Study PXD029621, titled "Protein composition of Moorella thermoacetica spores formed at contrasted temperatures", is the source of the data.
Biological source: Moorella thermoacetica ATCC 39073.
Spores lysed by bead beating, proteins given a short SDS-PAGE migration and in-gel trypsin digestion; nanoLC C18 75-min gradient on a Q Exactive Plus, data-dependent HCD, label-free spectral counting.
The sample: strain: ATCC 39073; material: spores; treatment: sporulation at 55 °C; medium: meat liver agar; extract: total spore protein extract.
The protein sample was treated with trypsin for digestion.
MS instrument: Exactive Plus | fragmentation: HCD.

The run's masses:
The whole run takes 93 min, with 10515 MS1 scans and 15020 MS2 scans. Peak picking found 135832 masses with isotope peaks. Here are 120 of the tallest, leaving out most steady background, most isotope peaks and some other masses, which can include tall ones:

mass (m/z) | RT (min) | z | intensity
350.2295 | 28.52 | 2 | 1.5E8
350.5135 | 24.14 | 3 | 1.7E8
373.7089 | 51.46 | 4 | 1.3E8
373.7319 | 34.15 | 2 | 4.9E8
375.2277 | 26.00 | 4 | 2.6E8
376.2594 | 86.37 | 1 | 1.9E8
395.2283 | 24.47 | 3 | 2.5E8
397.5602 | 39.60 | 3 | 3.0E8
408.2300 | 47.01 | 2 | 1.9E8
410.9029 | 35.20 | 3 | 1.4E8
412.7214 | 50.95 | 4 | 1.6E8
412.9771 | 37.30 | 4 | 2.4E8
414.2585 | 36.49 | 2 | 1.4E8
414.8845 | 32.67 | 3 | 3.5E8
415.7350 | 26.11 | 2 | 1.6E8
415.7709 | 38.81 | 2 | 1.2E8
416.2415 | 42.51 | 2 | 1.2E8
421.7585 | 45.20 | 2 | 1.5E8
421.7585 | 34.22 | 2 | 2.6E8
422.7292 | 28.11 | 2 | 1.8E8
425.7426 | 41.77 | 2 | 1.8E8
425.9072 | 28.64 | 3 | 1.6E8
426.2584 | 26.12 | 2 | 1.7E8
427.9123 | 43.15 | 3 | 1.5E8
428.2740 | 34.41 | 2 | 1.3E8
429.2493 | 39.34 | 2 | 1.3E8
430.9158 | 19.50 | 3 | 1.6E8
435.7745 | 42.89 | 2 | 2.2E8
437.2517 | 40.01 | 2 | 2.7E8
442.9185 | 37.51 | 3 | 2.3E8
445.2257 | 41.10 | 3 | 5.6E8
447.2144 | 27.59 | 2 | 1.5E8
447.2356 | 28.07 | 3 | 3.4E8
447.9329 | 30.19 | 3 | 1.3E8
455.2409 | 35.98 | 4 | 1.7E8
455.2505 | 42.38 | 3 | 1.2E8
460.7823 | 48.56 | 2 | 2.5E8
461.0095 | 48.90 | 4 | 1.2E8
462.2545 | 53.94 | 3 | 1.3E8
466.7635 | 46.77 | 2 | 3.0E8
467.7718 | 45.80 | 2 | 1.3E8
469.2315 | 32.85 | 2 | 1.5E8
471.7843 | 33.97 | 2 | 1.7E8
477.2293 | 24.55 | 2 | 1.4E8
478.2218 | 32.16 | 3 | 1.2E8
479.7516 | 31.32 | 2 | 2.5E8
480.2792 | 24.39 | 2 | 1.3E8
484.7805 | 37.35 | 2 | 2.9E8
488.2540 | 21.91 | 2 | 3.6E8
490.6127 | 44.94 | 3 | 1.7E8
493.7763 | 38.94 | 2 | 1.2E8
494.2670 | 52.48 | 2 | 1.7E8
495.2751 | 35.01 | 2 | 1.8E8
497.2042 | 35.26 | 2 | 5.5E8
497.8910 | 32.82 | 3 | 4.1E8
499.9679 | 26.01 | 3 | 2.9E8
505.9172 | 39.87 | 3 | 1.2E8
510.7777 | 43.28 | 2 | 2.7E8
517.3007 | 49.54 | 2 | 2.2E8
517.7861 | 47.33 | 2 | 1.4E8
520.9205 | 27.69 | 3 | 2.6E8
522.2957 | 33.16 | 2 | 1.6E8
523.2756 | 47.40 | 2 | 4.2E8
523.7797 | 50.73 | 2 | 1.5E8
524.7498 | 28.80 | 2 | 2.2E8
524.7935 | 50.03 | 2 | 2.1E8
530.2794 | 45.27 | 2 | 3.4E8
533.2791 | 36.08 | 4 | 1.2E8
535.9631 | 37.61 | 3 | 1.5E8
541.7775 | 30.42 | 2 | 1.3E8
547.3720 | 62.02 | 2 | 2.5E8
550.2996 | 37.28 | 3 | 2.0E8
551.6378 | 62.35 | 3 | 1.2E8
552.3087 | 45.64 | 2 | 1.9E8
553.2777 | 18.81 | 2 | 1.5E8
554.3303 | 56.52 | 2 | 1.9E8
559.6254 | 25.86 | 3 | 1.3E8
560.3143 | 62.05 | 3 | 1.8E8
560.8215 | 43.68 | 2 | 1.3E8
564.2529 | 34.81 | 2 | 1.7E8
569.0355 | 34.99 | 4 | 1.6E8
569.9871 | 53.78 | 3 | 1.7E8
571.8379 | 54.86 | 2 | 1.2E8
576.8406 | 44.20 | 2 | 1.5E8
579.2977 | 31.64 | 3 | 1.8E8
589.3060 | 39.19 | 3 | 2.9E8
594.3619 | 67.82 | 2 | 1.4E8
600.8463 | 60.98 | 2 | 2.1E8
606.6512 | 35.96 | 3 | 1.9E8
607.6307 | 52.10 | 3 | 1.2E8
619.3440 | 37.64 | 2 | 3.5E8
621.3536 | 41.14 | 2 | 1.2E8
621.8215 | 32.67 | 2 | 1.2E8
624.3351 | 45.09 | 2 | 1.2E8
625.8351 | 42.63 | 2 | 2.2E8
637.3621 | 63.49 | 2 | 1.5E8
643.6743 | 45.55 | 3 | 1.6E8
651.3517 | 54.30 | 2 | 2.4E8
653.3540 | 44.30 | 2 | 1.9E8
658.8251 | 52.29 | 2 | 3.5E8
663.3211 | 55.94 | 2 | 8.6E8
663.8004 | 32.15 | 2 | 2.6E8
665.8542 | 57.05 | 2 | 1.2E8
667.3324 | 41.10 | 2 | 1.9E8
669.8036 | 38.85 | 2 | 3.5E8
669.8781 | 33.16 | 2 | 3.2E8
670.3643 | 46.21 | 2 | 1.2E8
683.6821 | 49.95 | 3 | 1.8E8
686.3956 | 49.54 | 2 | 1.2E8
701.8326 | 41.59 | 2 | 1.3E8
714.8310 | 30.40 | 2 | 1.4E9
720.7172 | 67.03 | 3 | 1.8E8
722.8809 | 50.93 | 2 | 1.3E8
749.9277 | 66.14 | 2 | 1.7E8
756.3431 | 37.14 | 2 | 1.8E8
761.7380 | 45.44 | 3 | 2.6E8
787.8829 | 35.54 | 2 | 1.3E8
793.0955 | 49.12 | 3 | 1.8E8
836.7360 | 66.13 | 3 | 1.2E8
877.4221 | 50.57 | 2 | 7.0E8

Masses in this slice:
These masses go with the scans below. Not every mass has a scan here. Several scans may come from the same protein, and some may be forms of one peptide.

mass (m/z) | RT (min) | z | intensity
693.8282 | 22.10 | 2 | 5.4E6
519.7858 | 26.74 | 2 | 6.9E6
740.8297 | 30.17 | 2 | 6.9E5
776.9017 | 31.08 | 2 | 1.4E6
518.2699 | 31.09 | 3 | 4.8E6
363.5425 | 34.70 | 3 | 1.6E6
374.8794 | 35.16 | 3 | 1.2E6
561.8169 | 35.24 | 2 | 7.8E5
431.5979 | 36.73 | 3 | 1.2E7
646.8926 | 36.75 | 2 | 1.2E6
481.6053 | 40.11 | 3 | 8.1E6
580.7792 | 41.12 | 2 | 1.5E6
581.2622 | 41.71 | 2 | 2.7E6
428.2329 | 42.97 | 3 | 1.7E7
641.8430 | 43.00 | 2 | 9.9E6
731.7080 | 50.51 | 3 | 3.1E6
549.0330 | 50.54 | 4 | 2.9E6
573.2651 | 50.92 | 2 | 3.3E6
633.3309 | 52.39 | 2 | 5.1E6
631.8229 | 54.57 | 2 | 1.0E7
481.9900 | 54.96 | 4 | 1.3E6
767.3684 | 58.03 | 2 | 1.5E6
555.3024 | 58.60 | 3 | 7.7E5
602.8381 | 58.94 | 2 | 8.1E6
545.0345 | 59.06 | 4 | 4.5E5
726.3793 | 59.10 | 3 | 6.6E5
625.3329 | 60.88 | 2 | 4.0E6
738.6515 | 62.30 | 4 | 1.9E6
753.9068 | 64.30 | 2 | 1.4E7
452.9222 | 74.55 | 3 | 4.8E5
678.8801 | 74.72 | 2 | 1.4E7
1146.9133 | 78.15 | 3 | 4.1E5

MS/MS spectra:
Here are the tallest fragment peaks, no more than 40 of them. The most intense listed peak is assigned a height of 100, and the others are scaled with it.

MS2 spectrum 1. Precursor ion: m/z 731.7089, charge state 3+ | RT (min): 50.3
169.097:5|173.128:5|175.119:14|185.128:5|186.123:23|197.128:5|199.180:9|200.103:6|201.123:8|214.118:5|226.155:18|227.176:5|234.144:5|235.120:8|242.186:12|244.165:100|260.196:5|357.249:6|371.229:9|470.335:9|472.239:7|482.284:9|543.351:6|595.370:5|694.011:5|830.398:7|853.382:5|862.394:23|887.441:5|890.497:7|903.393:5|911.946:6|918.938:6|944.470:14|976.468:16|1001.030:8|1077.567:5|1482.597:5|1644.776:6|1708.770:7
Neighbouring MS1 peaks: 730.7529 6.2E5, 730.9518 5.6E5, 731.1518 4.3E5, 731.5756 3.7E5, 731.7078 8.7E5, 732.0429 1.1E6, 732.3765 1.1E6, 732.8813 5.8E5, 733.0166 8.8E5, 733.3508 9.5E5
Proposed peptides:
* LKELERM(ox)EEEGTFDLLPK	90%
Source protein: Small ribosomal subunit protein uS2 (rpsB, Q2RJP3)
Fragment matches: y2 244.17, b14²⁺ 862.39, y2-H2O 226.16, y16²⁺ 976.47, y16-CH4SO²⁺ 944.47, b2 242.19, b3 371.23, internal LL-CO 199.18, y4 470.34, y8 890.50, b15²⁺ 918.94, y15²⁺ 911.95, y3 357.25, b14-H2O²⁺ 853.38, b4-NH3²⁺ 234.14, internal LL 227.18, y17³⁺ 694.01

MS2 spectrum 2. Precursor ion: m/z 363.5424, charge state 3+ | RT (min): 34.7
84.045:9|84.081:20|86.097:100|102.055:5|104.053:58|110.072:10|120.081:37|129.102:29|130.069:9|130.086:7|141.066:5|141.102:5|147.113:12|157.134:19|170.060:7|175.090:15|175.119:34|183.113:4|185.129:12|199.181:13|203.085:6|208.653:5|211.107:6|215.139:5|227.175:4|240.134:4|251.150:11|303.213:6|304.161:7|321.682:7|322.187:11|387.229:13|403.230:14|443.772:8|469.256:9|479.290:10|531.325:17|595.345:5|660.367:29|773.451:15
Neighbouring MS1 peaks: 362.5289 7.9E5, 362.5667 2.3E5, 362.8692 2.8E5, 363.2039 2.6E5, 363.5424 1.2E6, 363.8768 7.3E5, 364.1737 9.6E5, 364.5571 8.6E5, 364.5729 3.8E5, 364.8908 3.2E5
Proposed peptides:
* MALIEKVER	99%
Source protein: Molybdopterin guanine dinucleotide biosynthesis accessory protein MobB (Moth_1819, Q2RHH0)
Fragment matches: imm L/I 86.10, imm M 104.05, y1 175.12, y5 660.37, imm K-NH3 84.08, internal AL-CO 157.13, y4 531.33, a2 175.09, y6 773.45, y3 403.23, y6²⁺ 387.23, internal LI-CO 199.18, internal AL 185.13, y8²⁺ 479.29, imm E-H2O 84.05, y7²⁺ 443.77, y5-H2O²⁺ 321.68, y2 304.16, b2 203.09, imm E 102.06, internal LI 227.18

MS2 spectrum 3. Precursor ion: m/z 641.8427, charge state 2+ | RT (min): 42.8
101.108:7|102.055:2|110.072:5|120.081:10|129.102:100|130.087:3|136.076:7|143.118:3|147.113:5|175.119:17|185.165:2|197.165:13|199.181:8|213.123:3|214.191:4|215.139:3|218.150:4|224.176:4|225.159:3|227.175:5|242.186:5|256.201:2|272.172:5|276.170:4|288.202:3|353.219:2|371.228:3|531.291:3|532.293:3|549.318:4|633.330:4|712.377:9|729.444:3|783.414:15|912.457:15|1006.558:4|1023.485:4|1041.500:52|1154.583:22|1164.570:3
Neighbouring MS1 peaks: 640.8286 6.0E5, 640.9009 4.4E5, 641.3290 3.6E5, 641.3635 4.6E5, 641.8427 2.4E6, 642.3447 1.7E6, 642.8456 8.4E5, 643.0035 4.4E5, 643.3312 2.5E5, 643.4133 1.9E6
Proposed peptides:
* KIEEAYNFIR	99%
Source protein: Small ribosomal subunit protein uS2 (rpsB, Q2RJP3)
Fragment matches: y8 1041.50, y9 1154.58, y1 175.12, y7 912.46, y6 783.41, imm F 120.08, y5 712.38, imm Y 136.08, a1 101.11, b2 242.19, y8-H2O 1023.49, p-NH3²⁺ 633.33, y4 549.32, b2-H2O 224.18, a2 214.19, b2-NH3 225.16, y2 288.20, b3 371.23, imm E 102.06, b3-H2O 353.22

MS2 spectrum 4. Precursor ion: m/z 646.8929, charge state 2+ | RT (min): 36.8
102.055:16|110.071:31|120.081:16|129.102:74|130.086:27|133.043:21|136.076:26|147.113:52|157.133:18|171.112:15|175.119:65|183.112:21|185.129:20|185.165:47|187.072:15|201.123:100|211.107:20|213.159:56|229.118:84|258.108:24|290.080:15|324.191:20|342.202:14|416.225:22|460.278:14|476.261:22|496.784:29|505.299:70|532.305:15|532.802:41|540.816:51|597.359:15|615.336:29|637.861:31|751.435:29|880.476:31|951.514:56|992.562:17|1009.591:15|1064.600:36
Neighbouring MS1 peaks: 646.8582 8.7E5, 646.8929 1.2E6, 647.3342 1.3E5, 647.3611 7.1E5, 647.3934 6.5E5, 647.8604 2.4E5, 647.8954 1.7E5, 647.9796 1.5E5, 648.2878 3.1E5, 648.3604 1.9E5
Proposed peptides:
* VLAPAGLVRPGSR	90%
Source protein: Molybdopterin guanine dinucleotide biosynthesis accessory protein MobB (Moth_1819, Q2RHH0)
Fragment matches: y10²⁺ 505.30, y1 175.12, b2 213.16, y11²⁺ 540.82, a2 185.17, y10-NH3²⁺ 496.78, y4 416.23, y10-NH3 992.56, y12²⁺ 597.36, y10 1009.59, y11-NH3²⁺ 532.31
Likely also present: EVIAEYKDVVK, charge 2, m/z 646.86; its peaks: y1 147.11, b2 229.12, b3 342.20, y4 460.28, y6 751.44, y7 880.48, y8 951.51, y9 1064.60

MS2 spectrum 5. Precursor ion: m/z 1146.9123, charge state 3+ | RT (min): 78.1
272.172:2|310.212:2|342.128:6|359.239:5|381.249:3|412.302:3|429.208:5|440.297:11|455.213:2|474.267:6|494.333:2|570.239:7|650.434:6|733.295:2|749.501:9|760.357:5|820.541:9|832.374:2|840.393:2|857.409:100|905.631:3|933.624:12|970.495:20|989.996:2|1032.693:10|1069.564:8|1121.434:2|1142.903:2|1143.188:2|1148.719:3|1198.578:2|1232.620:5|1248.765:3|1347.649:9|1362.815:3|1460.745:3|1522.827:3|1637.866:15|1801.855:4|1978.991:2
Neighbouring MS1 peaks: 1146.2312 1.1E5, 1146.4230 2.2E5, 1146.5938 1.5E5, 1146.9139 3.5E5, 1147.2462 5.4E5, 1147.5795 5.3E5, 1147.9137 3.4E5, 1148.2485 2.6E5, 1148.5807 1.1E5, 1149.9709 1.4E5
Proposed peptides:
* RLGIPIVAIVDTNC(cam)DPDEIDYVIPGNDDAIR	99%
Source protein: Small ribosomal subunit protein uS2 (rpsB, Q2RJP3)
Fragment matches: y8 857.41, y9 970.50, b15 1637.87, b9 933.62, b4 440.30, b10 1032.69, y12 1347.65, b7 749.50, b8 820.54, y10 1069.56, internal PDEID 570.24, internal PDE 342.13, y4 474.27, b6 650.43, y3 359.24, y11 1232.62, y8²⁺ 429.21, y7 760.36, y16 1801.86, a4 412.30, internal LGIP 381.25, b13 1362.82, b14 1522.83, y13 1460.75, a9 905.63, b12 1248.77, b18²⁺ 990.00, internal PDEI 455.21, internal PIVAI 494.33, internal PIV 310.21, b18 1978.99

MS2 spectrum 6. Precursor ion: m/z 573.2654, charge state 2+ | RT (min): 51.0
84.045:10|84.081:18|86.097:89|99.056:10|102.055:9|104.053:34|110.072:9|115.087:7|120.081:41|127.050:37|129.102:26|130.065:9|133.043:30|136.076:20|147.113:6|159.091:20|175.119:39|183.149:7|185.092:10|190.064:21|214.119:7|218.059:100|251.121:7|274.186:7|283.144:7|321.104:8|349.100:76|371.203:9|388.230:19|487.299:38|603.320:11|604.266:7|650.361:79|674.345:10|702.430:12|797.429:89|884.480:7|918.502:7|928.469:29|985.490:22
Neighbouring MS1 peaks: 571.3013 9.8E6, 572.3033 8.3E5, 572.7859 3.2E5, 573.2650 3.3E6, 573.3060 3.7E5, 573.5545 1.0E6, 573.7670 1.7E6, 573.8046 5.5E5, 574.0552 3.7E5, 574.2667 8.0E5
Proposed peptides:
* C(cam)GMFYVNVR	99%
Source protein: Small ribosomal subunit protein uS2 (rpsB, Q2RJP3)
Fragment matches: b2 218.06, y6 797.43, y5 650.36, b3 349.10, imm F 120.08, y1 175.12, y4 487.30, imm M 104.05, a1 133.04, y7 928.47, y8 985.49, a2 190.06, imm Y 136.08, y3 388.23, y3-NH3 371.20, a3 321.10, internal VN 214.12, y2 274.19

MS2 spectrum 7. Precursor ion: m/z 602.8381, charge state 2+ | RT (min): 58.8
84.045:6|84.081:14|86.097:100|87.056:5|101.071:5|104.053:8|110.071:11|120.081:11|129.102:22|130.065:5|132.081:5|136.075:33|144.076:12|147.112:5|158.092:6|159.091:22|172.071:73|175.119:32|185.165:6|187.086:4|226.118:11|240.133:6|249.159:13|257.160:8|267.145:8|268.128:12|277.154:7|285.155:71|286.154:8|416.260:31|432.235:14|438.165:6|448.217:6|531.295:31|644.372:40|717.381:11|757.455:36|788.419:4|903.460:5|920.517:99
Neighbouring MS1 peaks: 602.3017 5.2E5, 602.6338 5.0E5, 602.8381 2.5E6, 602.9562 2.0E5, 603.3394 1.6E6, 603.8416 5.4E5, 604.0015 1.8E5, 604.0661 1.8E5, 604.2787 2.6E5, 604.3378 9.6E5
Proposed peptides:
* NGIYIIDLQR	99%
Source protein: Small ribosomal subunit protein uS2 (rpsB, Q2RJP3)
Fragment matches: imm L/I 86.10, y7 920.52, b2 172.07, b3 285.16, y5 644.37, y6 757.46, imm Y 136.08, y1 175.12, y3 416.26, internal IY-CO 249.16, a2 144.08, b3-NH3 268.13, y2-NH3 286.15, a3 257.16, b3-H2O 267.15, internal IY 277.15, b4 448.22, imm Q-NH3 84.05, y1-NH3 158.09, a1 87.06, imm Q 101.07

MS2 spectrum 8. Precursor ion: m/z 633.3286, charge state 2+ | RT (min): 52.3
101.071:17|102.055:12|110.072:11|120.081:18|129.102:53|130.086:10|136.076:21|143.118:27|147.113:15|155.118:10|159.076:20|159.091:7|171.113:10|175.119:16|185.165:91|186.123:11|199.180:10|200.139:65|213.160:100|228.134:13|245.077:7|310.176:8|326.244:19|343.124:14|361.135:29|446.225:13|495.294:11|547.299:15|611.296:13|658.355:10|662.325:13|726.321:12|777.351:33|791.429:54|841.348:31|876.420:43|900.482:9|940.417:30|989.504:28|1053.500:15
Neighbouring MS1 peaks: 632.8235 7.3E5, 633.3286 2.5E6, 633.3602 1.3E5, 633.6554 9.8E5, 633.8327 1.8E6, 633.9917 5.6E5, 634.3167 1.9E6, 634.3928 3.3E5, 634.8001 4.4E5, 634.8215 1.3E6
Proposed peptides:
* VLIVDDAAFM(ox)R	99%
Source protein: Stage 0 sporulation protein A homolog (Moth_0803, Q2RKB8)
Fragment matches: b2 213.16, a2 185.17, y8-CH4SO 876.42, y7-CH4SO 777.35, y7 841.35, y8 940.42, y9-CH4SO 989.50, b3 326.24, imm F 120.08, y1 175.12, y9 1053.50, y5-CH4SO 547.30, y5 611.30, y6-CH4SO 662.33, y6 726.32

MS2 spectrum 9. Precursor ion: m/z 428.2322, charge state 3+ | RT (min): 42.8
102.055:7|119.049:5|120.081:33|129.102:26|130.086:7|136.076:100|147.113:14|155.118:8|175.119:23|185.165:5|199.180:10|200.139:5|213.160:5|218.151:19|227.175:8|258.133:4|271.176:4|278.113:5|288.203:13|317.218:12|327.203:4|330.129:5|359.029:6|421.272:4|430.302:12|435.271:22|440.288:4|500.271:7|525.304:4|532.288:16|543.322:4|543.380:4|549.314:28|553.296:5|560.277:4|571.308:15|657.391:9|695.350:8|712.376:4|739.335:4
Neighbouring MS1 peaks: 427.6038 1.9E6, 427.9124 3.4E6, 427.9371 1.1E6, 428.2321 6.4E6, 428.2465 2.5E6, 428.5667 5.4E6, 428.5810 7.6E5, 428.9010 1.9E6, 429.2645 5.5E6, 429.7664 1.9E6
The same neutral mass as scan 3, in a different charge state and at about the same time. Shared peaks include that scan's y1, y2, y4 and y5.
Proposed peptides:
* KIEEAYNFIR	99%
Source protein: Small ribosomal subunit protein uS2 (rpsB, Q2RJP3)
Fragment matches: imm Y 136.08, imm F 120.08, y4 549.31, y1 175.12, y3 435.27, y4-NH3 532.29, b5 571.31, y2 288.20, y5-NH3 695.35, b4 500.27, imm E 102.06, internal EEA 330.13, b5-H2O 553.30, internal YN 278.11, y2-NH3 271.18, y5 712.38

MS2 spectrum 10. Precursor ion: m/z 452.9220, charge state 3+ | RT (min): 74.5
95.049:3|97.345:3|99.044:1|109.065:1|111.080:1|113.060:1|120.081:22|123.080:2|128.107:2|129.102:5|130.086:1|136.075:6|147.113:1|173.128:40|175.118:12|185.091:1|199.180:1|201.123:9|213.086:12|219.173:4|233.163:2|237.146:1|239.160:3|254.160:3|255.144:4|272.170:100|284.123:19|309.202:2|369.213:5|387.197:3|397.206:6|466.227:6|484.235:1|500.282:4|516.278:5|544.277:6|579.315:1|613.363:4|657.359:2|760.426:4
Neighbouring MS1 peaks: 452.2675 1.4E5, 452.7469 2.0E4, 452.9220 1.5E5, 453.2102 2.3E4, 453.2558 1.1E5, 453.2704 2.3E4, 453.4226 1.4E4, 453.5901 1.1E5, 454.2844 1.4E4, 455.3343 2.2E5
Proposed peptides:
* SLPDALFIIDPR	99%
Source protein: Small ribosomal subunit protein uS2 (rpsB, Q2RJP3)
Fragment matches: y2 272.17, a2 173.13, imm F 120.08, internal PDA 284.12, y1 175.12, internal PD 213.09, b2 201.12, internal LPDA 397.21, internal PDALF 544.28, b5-H2O 466.23, y4 500.28, y5 613.36, y2-NH3 255.14, y6 760.43, y2-H2O 254.16, y3 387.20, internal PDALFI 657.36, internal PD-CO 185.09, b6-H2O 579.32, b5 484.24

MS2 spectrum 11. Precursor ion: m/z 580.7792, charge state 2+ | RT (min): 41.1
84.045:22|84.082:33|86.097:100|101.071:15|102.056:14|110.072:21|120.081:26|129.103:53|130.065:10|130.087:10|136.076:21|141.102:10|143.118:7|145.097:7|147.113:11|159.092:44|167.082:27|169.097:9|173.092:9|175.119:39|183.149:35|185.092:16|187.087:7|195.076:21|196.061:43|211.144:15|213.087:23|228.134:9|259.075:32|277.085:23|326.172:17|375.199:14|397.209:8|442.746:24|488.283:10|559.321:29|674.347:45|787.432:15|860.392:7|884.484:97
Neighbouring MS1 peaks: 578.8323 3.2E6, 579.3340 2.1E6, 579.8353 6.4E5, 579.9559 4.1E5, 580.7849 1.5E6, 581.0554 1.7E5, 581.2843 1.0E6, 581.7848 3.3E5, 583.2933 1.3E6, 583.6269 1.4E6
Proposed peptides:
* EM(ox)PLDAIAER	90%
Source protein: Molybdopterin guanine dinucleotide biosynthesis accessory protein MobB (Moth_1819, Q2RHH0)
Fragment matches: imm L/I 86.10, y8 884.48, y6 674.35, y1 175.12, internal PL-CO 183.15, b2-H2O 259.08, y5 559.32, y8²⁺ 442.75, b2 277.09, b2-CH4SO 213.09, imm E-H2O 84.05, internal PLD 326.17, internal PL 211.14, y7 787.43, a1 102.06, y3 375.20, y4 488.28, internal PLDA 397.21

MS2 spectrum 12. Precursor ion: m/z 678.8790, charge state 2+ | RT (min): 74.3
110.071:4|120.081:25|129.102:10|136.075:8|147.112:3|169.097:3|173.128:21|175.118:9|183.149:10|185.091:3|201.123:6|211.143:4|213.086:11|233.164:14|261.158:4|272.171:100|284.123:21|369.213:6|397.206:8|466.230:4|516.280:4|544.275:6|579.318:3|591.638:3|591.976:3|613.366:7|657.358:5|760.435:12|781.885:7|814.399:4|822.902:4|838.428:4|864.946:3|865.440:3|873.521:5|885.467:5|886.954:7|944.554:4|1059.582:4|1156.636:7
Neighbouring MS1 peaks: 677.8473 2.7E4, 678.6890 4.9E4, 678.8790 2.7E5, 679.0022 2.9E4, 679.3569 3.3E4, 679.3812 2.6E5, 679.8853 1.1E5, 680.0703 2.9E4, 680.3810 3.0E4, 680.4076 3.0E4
The same neutral mass as scan 10, in a different charge state and at about the same time. The peaks in common include scan 10's b2, y1, y2, y5 and y6.
Proposed peptides:
* SLPDALFIIDPR	99%
Source protein: Small ribosomal subunit protein uS2 (rpsB, Q2RJP3)
Fragment matches: y2 272.17, imm F 120.08, a2 173.13, internal PDA 284.12, internal LF-CO 233.16, y6 760.44, internal PD 213.09, internal LP-CO 183.15, y1 175.12, internal LPDA 397.21, y10 1156.64, y5 613.37, internal PDALF 544.28, b2 201.12, y7 873.52, internal PDALFI 657.36, y8 944.55, internal LF 261.16, internal LP 211.14, b5-H2O 466.23, y9 1059.58, b6-H2O 579.32, internal PD-CO 185.09

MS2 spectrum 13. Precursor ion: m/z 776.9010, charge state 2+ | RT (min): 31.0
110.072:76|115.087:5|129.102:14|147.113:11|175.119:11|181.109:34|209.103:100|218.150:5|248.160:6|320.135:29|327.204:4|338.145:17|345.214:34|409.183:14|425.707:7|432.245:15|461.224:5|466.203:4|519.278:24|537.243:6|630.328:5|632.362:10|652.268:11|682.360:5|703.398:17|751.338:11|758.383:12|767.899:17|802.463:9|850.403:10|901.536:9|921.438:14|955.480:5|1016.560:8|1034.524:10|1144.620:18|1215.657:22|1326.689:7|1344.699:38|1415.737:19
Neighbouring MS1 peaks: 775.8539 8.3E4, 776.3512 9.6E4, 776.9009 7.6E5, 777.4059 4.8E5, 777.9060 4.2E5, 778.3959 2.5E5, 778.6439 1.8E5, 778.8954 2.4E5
Proposed peptides:
* HAEAGADVVAISSPTK	99%
Source protein: Molybdopterin guanine dinucleotide biosynthesis accessory protein MobB (Moth_1819, Q2RHH0)
Fragment matches: b2 209.10, imm H 110.07, y14 1344.70, y3 345.21, a2 181.11, b3-H2O 320.14, y5 519.28, y13 1215.66, y15 1415.74, y12 1144.62, p-H2O²⁺ 767.90, y7 703.40, b3 338.15, y4 432.25, b10 921.44, b4 409.18, y1-H2O 129.10, b8 751.34, b7 652.27, y1 147.11, y6 632.36, b9 850.40, b11 1034.52, y9 901.54, y8 802.46, y10 1016.56, y14-H2O 1326.69, b9²⁺ 425.71, b6 537.24, y2 248.16, b10²⁺ 461.22, b5 466.20, y3-H2O 327.20

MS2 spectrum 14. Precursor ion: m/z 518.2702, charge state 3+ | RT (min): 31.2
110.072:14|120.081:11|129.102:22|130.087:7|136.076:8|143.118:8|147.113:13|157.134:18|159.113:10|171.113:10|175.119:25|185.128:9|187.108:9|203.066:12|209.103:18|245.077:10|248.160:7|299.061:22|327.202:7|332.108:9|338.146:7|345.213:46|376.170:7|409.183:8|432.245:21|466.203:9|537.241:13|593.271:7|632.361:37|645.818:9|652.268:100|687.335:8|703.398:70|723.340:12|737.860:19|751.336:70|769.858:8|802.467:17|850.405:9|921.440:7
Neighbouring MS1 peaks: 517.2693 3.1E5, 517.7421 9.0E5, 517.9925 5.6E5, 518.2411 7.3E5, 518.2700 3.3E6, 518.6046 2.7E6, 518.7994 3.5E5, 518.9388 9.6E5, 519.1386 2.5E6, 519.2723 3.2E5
The same neutral mass as scan 13, in a different charge state and at about the same time. Recurring here: scan 13's b10, y1, y2, y3, y4, y6, y7 and y8.
Proposed peptides:
* HAEAGADVVAISSPTK	99%
Source protein: Molybdopterin guanine dinucleotide biosynthesis accessory protein MobB (Moth_1819, Q2RHH0)
Fragment matches: b7 652.27, y7 703.40, b8 751.34, y3 345.21, y6 632.36, y1-H2O 129.10, y4 432.25, b2 209.10, internal AI-CO 157.13, y8 802.47, imm H 110.07, b6 537.24, y1 147.11, a8 723.34, internal VA 171.11, b5 466.20, b9 850.41, internal AI 185.13, b4 409.18, internal VA-CO 143.12, b10 921.44, y1-NH3 130.09, b8²⁺ 376.17, y3-H2O 327.20, y2 248.16, b3 338.15

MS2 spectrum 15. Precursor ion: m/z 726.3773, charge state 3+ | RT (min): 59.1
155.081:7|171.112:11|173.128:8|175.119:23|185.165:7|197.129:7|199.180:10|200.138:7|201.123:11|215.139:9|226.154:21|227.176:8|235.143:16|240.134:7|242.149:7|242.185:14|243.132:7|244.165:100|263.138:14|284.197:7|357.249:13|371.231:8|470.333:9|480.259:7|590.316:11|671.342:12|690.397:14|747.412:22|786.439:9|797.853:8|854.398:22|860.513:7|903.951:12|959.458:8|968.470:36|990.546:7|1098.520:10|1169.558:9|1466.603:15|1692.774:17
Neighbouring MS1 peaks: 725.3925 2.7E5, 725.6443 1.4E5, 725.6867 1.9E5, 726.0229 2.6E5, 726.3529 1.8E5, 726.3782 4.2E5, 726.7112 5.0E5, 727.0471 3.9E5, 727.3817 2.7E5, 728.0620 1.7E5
Relative to scan 1, the neutral mass is about 15.99 Da lighter. Recurring here: scan 1's b2, b3, y2, y3 and y4. Moved by the same mass, divided by the ion's charge: scan 1's b14²⁺ to 854.40, y15²⁺ to 903.95, y16²⁺ to 968.47.
Proposed peptides:
* LKELERMEEEGTFDLLPK	90%
Source protein: Small ribosomal subunit protein uS2 (rpsB, Q2RJP3)
Fragment matches: y2 244.17, y16²⁺ 968.47, b14²⁺ 854.40, y2-H2O 226.15, b2 242.19, y3 357.25, y15²⁺ 903.95, y4 470.33, b3 371.23, y16-H2O²⁺ 959.46

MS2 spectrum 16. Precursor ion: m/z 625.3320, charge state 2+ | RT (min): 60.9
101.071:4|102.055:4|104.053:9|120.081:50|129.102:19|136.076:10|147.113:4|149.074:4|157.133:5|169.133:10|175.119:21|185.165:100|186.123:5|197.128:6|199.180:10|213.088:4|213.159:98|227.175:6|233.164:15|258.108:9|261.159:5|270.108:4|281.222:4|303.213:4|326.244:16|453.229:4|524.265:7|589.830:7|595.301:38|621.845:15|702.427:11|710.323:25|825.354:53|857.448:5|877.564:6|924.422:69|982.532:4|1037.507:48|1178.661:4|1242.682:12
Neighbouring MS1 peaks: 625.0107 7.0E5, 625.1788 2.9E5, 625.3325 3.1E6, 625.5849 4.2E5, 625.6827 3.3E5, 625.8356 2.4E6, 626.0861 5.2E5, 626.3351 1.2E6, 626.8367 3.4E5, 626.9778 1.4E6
Relative to scan 8, the neutral mass is about 15.99 Da lighter. The peaks in common include that scan's b2, b3 and y1. Moved by the same mass: that scan's y5 to 595.30, y6 to 710.32, y7 to 825.35, y8 to 924.42, y9 to 1037.51.
Proposed peptides:
* VLIVDDAAFMR	99%
Source protein: Stage 0 sporulation protein A homolog (Moth_0803, Q2RKB8)
Fragment matches: a2 185.17, b2 213.16, y8 924.42, y7 825.35, imm F 120.08, y9 1037.51, y5 595.30, y6 710.32, y1 175.12, b3 326.24, internal LI-CO 199.18, imm M 104.05, internal DAA 258.11, y4 524.27, internal LI 227.18, y3 453.23

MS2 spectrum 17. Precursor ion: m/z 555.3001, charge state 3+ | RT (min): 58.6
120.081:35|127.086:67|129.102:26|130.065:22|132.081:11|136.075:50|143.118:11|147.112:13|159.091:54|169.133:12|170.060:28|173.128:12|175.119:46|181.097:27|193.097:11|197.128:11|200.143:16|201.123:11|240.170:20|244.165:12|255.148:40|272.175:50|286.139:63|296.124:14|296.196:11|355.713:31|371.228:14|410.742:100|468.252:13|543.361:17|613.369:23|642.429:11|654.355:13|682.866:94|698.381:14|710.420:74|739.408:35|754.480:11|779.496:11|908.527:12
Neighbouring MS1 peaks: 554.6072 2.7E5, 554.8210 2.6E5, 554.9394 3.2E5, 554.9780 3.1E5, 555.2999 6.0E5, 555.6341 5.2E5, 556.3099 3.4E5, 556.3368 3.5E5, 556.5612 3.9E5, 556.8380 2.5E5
Proposed peptides:
* WLGGTLTN(deam)FQTIRR	90%
Source protein: Small ribosomal subunit protein uS2 (rpsB, Q2RJP3)
Fragment matches: y6²⁺ 410.74, y12²⁺ 682.87, imm W 159.09, a2 272.18, y1 175.12, imm F 120.08, y13²⁺ 739.41, y7²⁺ 468.25, y11²⁺ 654.36

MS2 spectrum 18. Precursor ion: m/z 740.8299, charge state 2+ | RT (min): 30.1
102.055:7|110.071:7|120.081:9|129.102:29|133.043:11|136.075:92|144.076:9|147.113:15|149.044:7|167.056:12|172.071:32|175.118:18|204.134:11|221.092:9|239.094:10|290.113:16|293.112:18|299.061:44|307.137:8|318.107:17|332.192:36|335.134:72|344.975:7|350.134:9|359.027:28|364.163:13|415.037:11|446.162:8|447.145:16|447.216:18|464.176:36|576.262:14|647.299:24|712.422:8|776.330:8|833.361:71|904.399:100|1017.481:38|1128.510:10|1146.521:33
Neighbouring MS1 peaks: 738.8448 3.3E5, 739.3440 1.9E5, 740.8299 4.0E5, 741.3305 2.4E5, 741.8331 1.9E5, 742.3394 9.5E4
Proposed peptides:
* NGYEIAGEAEN(deam)GQK	99%
Source protein: Stage 0 sporulation protein A homolog (Moth_0803, Q2RKB8)
Fragment matches: y9 904.40, imm Y 136.08, b3 335.13, y8 833.36, y10 1017.48, b4 464.18, y3 332.19, y11 1146.52, b2 172.07, y1-H2O 129.10, y6 647.30, y4 447.22, internal YE 293.11, b3-NH3 318.11, b4-NH3 447.15, y1 147.11, y5 576.26, y11-H2O 1128.51, internal GYE 350.13, a2 144.08, internal GY 221.09, a3 307.14, b4-H2O 446.16, imm E 102.06

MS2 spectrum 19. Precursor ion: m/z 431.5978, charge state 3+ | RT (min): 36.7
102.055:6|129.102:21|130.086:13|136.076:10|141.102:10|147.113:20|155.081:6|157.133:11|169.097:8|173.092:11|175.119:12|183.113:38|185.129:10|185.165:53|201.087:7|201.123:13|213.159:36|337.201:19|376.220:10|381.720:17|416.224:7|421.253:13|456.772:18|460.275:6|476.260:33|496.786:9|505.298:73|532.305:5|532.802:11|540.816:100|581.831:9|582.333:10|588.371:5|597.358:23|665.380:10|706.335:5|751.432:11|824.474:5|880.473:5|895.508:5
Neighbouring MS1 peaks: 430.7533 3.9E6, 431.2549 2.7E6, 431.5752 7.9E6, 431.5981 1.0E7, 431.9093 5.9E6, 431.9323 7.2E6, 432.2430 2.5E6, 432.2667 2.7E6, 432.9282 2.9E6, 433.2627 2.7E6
The same neutral mass as scan 4, at another charge and at about the same time. The peaks in common include that scan's b2, y1, y4, y10²⁺, y11²⁺ and y12²⁺.
Proposed peptides:
* VLAPAGLVRPGSR	99%
Source protein: Molybdopterin guanine dinucleotide biosynthesis accessory protein MobB (Moth_1819, Q2RHH0)
Fragment matches: y11²⁺ 540.82, y10²⁺ 505.30, a2 185.17, b2 213.16, y12²⁺ 597.36, y10³⁺ 337.20, y9²⁺ 456.77, y8²⁺ 421.25, y1 175.12, internal LA-CO 157.13, internal AP-CO 141.10, internal LA 185.13, y10-NH3²⁺ 496.79, internal AP 169.10, y4 416.22, internal PG 155.08, y9-NH3 895.51, y11-NH3²⁺ 532.31, y8-NH3 824.47
Likely also present: EVIAEYKDVVK, charge 3, m/z 431.57; its peaks: y1 147.11, y4 460.28, y5 588.37, y6 751.43, y7 880.47

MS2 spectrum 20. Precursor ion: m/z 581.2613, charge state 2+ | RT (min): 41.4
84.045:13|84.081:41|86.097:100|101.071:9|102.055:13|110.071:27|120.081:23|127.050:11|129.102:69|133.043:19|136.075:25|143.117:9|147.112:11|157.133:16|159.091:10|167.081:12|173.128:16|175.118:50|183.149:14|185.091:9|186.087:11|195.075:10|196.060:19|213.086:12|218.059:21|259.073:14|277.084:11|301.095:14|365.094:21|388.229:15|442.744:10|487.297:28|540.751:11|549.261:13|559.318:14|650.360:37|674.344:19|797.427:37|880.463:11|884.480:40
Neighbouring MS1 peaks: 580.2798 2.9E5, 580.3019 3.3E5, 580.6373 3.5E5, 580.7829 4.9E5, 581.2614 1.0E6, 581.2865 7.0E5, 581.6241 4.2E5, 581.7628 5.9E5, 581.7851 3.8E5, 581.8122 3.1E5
Against scan 6, this peptide measures about 15.99 Da heavier. The peaks in common include scan 6's b2, y1, y3, y4, y5 and y6. Moved by the same mass: scan 6's b3 to 365.09.
Proposed peptides:
* C(cam)GM(ox)FYVNVR	99%
Source protein: Small ribosomal subunit protein uS2 (rpsB, Q2RJP3)
Fragment matches: y1 175.12, y6 797.43, y5 650.36, y4 487.30, imm Y 136.08, imm F 120.08, b3 365.09, b2 218.06, a1 133.04, y3 388.23, b3-CH4SO 301.10, p-CH4SO²⁺ 549.26, y7-CH4SO 880.46

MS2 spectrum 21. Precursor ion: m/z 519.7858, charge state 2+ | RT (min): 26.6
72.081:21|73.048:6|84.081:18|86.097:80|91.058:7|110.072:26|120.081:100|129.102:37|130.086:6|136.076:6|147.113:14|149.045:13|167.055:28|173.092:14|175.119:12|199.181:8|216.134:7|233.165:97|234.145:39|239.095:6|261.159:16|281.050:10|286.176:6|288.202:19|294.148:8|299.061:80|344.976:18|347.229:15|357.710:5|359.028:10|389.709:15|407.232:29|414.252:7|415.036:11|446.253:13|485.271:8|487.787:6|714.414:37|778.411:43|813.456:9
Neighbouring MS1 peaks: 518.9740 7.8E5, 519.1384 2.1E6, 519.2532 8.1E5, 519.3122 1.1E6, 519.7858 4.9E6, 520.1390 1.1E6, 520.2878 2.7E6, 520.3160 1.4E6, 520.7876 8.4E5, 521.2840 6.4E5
Proposed peptides:
* FLGGIKEM(ox)K	99%
Source protein: Small ribosomal subunit protein uS2 (rpsB, Q2RJP3)
Fragment matches: imm F 120.08, a2 233.17, imm L/I 86.10, y7 778.41, y1-H2O 129.10, y7-CH4SO 714.41, imm K-NH3 84.08, b2 261.16, y7²⁺ 389.71, y1 147.11, y8²⁺ 446.25, y2 294.15, y8-CH4SO²⁺ 414.25, p-CH4SO²⁺ 487.79, y1-NH3 130.09, y7-CH4SO²⁺ 357.71

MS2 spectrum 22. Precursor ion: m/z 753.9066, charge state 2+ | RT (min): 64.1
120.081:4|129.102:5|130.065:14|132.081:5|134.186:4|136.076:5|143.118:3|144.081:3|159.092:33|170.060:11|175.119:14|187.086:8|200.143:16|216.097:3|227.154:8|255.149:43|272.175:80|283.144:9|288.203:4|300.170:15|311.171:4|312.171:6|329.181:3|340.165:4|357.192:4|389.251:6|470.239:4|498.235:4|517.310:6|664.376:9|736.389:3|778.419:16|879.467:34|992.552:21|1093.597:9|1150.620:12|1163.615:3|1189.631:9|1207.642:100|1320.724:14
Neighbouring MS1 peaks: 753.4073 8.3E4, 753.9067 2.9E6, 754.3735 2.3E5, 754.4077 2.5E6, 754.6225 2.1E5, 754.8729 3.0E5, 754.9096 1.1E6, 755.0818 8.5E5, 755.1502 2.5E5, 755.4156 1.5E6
Proposed peptides:
* WLGGTLTNFQTIR	99%
Source protein: Small ribosomal subunit protein uS2 (rpsB, Q2RJP3)
Fragment matches: y11 1207.64, a2 272.18, y7 879.47, imm W 159.09, y8 992.55, y6 778.42, b2 300.17, y12 1320.72, y1 175.12, y10 1150.62, y9 1093.60, y5 664.38, y11-H2O 1189.63, y3 389.25, y4 517.31, internal LTN-H2O 311.17, imm F 120.08, b3 357.19, y2 288.20, internal TN 216.10, internal LTN 329.18

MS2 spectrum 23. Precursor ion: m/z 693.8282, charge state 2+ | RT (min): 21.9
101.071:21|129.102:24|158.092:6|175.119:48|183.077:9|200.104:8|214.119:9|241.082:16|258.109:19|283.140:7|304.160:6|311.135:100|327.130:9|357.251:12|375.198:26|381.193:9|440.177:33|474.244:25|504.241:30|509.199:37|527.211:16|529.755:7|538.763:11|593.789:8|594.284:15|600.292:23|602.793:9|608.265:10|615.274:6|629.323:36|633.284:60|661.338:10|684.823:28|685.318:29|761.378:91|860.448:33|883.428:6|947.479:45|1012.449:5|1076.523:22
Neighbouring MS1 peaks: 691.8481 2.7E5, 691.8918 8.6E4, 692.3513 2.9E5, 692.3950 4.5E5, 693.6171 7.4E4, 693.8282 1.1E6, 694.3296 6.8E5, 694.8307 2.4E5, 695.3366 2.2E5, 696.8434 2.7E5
Proposed peptides:
* (pyro)-QAQESVKEEAER	99%
Source protein: Small ribosomal subunit protein uS2 (rpsB, Q2RJP3)
Fragment matches: b3 311.14, y6 761.38, y5 633.28, y1 175.12, y8 947.48, b5-H2O 509.20, y7 860.45, b4 440.18, y4 504.24, p-NH3²⁺ 685.32, p-H2O²⁺ 684.82, y3 375.20, y8²⁺ 474.24, y9 1076.52, imm Q 101.07, internal QE 258.11, b5 527.21, y10-NH3²⁺ 594.28, y9²⁺ 538.76, b6-H2O 608.27, y6²⁺ 381.19, b2 183.08, y10²⁺ 602.79, y10-H2O²⁺ 593.79, internal AQ 200.10, y9-H2O²⁺ 529.76, a3 283.14, y2 304.16, y1-NH3 158.09, y5-H2O 615.27, b9 1012.45

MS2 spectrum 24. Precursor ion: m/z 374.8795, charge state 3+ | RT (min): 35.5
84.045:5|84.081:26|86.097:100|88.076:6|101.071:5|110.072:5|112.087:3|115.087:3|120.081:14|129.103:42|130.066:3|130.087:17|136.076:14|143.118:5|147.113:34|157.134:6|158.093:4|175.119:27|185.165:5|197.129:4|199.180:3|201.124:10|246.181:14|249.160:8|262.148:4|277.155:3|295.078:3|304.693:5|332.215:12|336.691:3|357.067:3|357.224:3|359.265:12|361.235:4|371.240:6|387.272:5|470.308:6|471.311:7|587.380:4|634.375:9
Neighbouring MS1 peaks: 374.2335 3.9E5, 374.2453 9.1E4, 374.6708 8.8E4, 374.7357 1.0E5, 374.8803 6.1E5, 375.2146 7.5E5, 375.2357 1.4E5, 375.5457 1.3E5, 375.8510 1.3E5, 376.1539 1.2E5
Proposed peptides:
* M(ox)M(ox)IKDILVK	99%
Source protein: Stage 0 sporulation protein A homolog (Moth_0803, Q2RKB8)
Fragment matches: imm L/I 86.10, y1-H2O 129.10, y1 147.11, imm K-NH3 84.08, y1-NH3 130.09, y2 246.18, y3 359.27, y5 587.38, b2 295.08

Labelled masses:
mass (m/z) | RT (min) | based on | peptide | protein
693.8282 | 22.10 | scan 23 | (pyro)-QAQESVKEEAER | rpsB
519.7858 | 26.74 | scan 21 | FLGGIKEM(ox)K | rpsB
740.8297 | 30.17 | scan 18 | NGYEIAGEAEN(deam)GQK | Stage 0 sporulation protein A homolog (Q2RKB8)
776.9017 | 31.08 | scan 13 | HAEAGADVVAISSPTK | Molybdopterin guanine dinucleotide biosynthesis accessory protein MobB (Q2RHH0)
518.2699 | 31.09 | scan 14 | HAEAGADVVAISSPTK | Molybdopterin guanine dinucleotide biosynthesis accessory protein MobB (Q2RHH0)
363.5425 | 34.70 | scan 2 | MALIEKVER | Molybdopterin guanine dinucleotide biosynthesis accessory protein MobB (Q2RHH0)
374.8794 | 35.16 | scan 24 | M(ox)M(ox)IKDILVK | Stage 0 sporulation protein A homolog (Q2RKB8)
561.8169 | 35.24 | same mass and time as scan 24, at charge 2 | M(ox)M(ox)IKDILVK | Stage 0 sporulation protein A homolog (Q2RKB8)
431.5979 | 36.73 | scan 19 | VLAPAGLVRPGSR | Molybdopterin guanine dinucleotide biosynthesis accessory protein MobB (Q2RHH0)
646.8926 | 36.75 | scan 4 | VLAPAGLVRPGSR | Molybdopterin guanine dinucleotide biosynthesis accessory protein MobB (Q2RHH0)
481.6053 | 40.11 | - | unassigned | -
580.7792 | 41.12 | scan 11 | EM(ox)PLDAIAER | Molybdopterin guanine dinucleotide biosynthesis accessory protein MobB (Q2RHH0)
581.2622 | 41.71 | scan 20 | C(cam)GM(ox)FYVNVR | rpsB
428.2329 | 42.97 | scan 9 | KIEEAYNFIR | rpsB
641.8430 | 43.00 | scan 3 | KIEEAYNFIR | rpsB
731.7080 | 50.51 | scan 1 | LKELERM(ox)EEEGTFDLLPK | rpsB
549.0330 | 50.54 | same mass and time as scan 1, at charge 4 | LKELERM(ox)EEEGTFDLLPK | rpsB
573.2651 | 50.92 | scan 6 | C(cam)GMFYVNVR | rpsB
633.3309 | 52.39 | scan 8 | VLIVDDAAFM(ox)R | Stage 0 sporulation protein A homolog (Q2RKB8)
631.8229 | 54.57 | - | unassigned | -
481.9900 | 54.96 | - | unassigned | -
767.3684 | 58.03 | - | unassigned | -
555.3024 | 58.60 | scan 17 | WLGGTLTN(deam)FQTIRR | rpsB
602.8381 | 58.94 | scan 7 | NGIYIIDLQR | rpsB
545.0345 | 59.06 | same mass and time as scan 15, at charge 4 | LKELERMEEEGTFDLLPK | rpsB
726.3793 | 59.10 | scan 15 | LKELERMEEEGTFDLLPK | rpsB
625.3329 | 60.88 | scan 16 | VLIVDDAAFMR | Stage 0 sporulation protein A homolog (Q2RKB8)
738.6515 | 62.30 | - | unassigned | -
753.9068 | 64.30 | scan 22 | WLGGTLTNFQTIR | rpsB
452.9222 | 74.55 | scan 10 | SLPDALFIIDPR | rpsB
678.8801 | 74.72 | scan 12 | SLPDALFIIDPR | rpsB
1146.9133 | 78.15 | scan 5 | RLGIPIVAIVDTNC(cam)DPDEIDYVIPGNDDAIR | rpsB

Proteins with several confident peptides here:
- Scans 1, 3, 5, 6, 7, 9, 10, 12, 15, 17, 20, 21, 22 and 23: 10 peptides of Small ribosomal subunit protein uS2 (rpsB, Q2RJP3). These scans cover residues 36-45, 49-58, 75-109, 114-131, 147-167 and 178-208 of its 238 residues.
- Scans 2, 4, 11, 13, 14 and 19: 4 peptides of Molybdopterin guanine dinucleotide biosynthesis accessory protein MobB (Moth_1819, Q2RHH0). These scans cover residues 62-96 and 166-178 of its 178 residues.
- Scans 8, 16, 18 and 24: 3 peptides of Stage 0 sporulation protein A homolog (Moth_0803, Q2RKB8). These scans cover residues 5-38 of its 120 residues.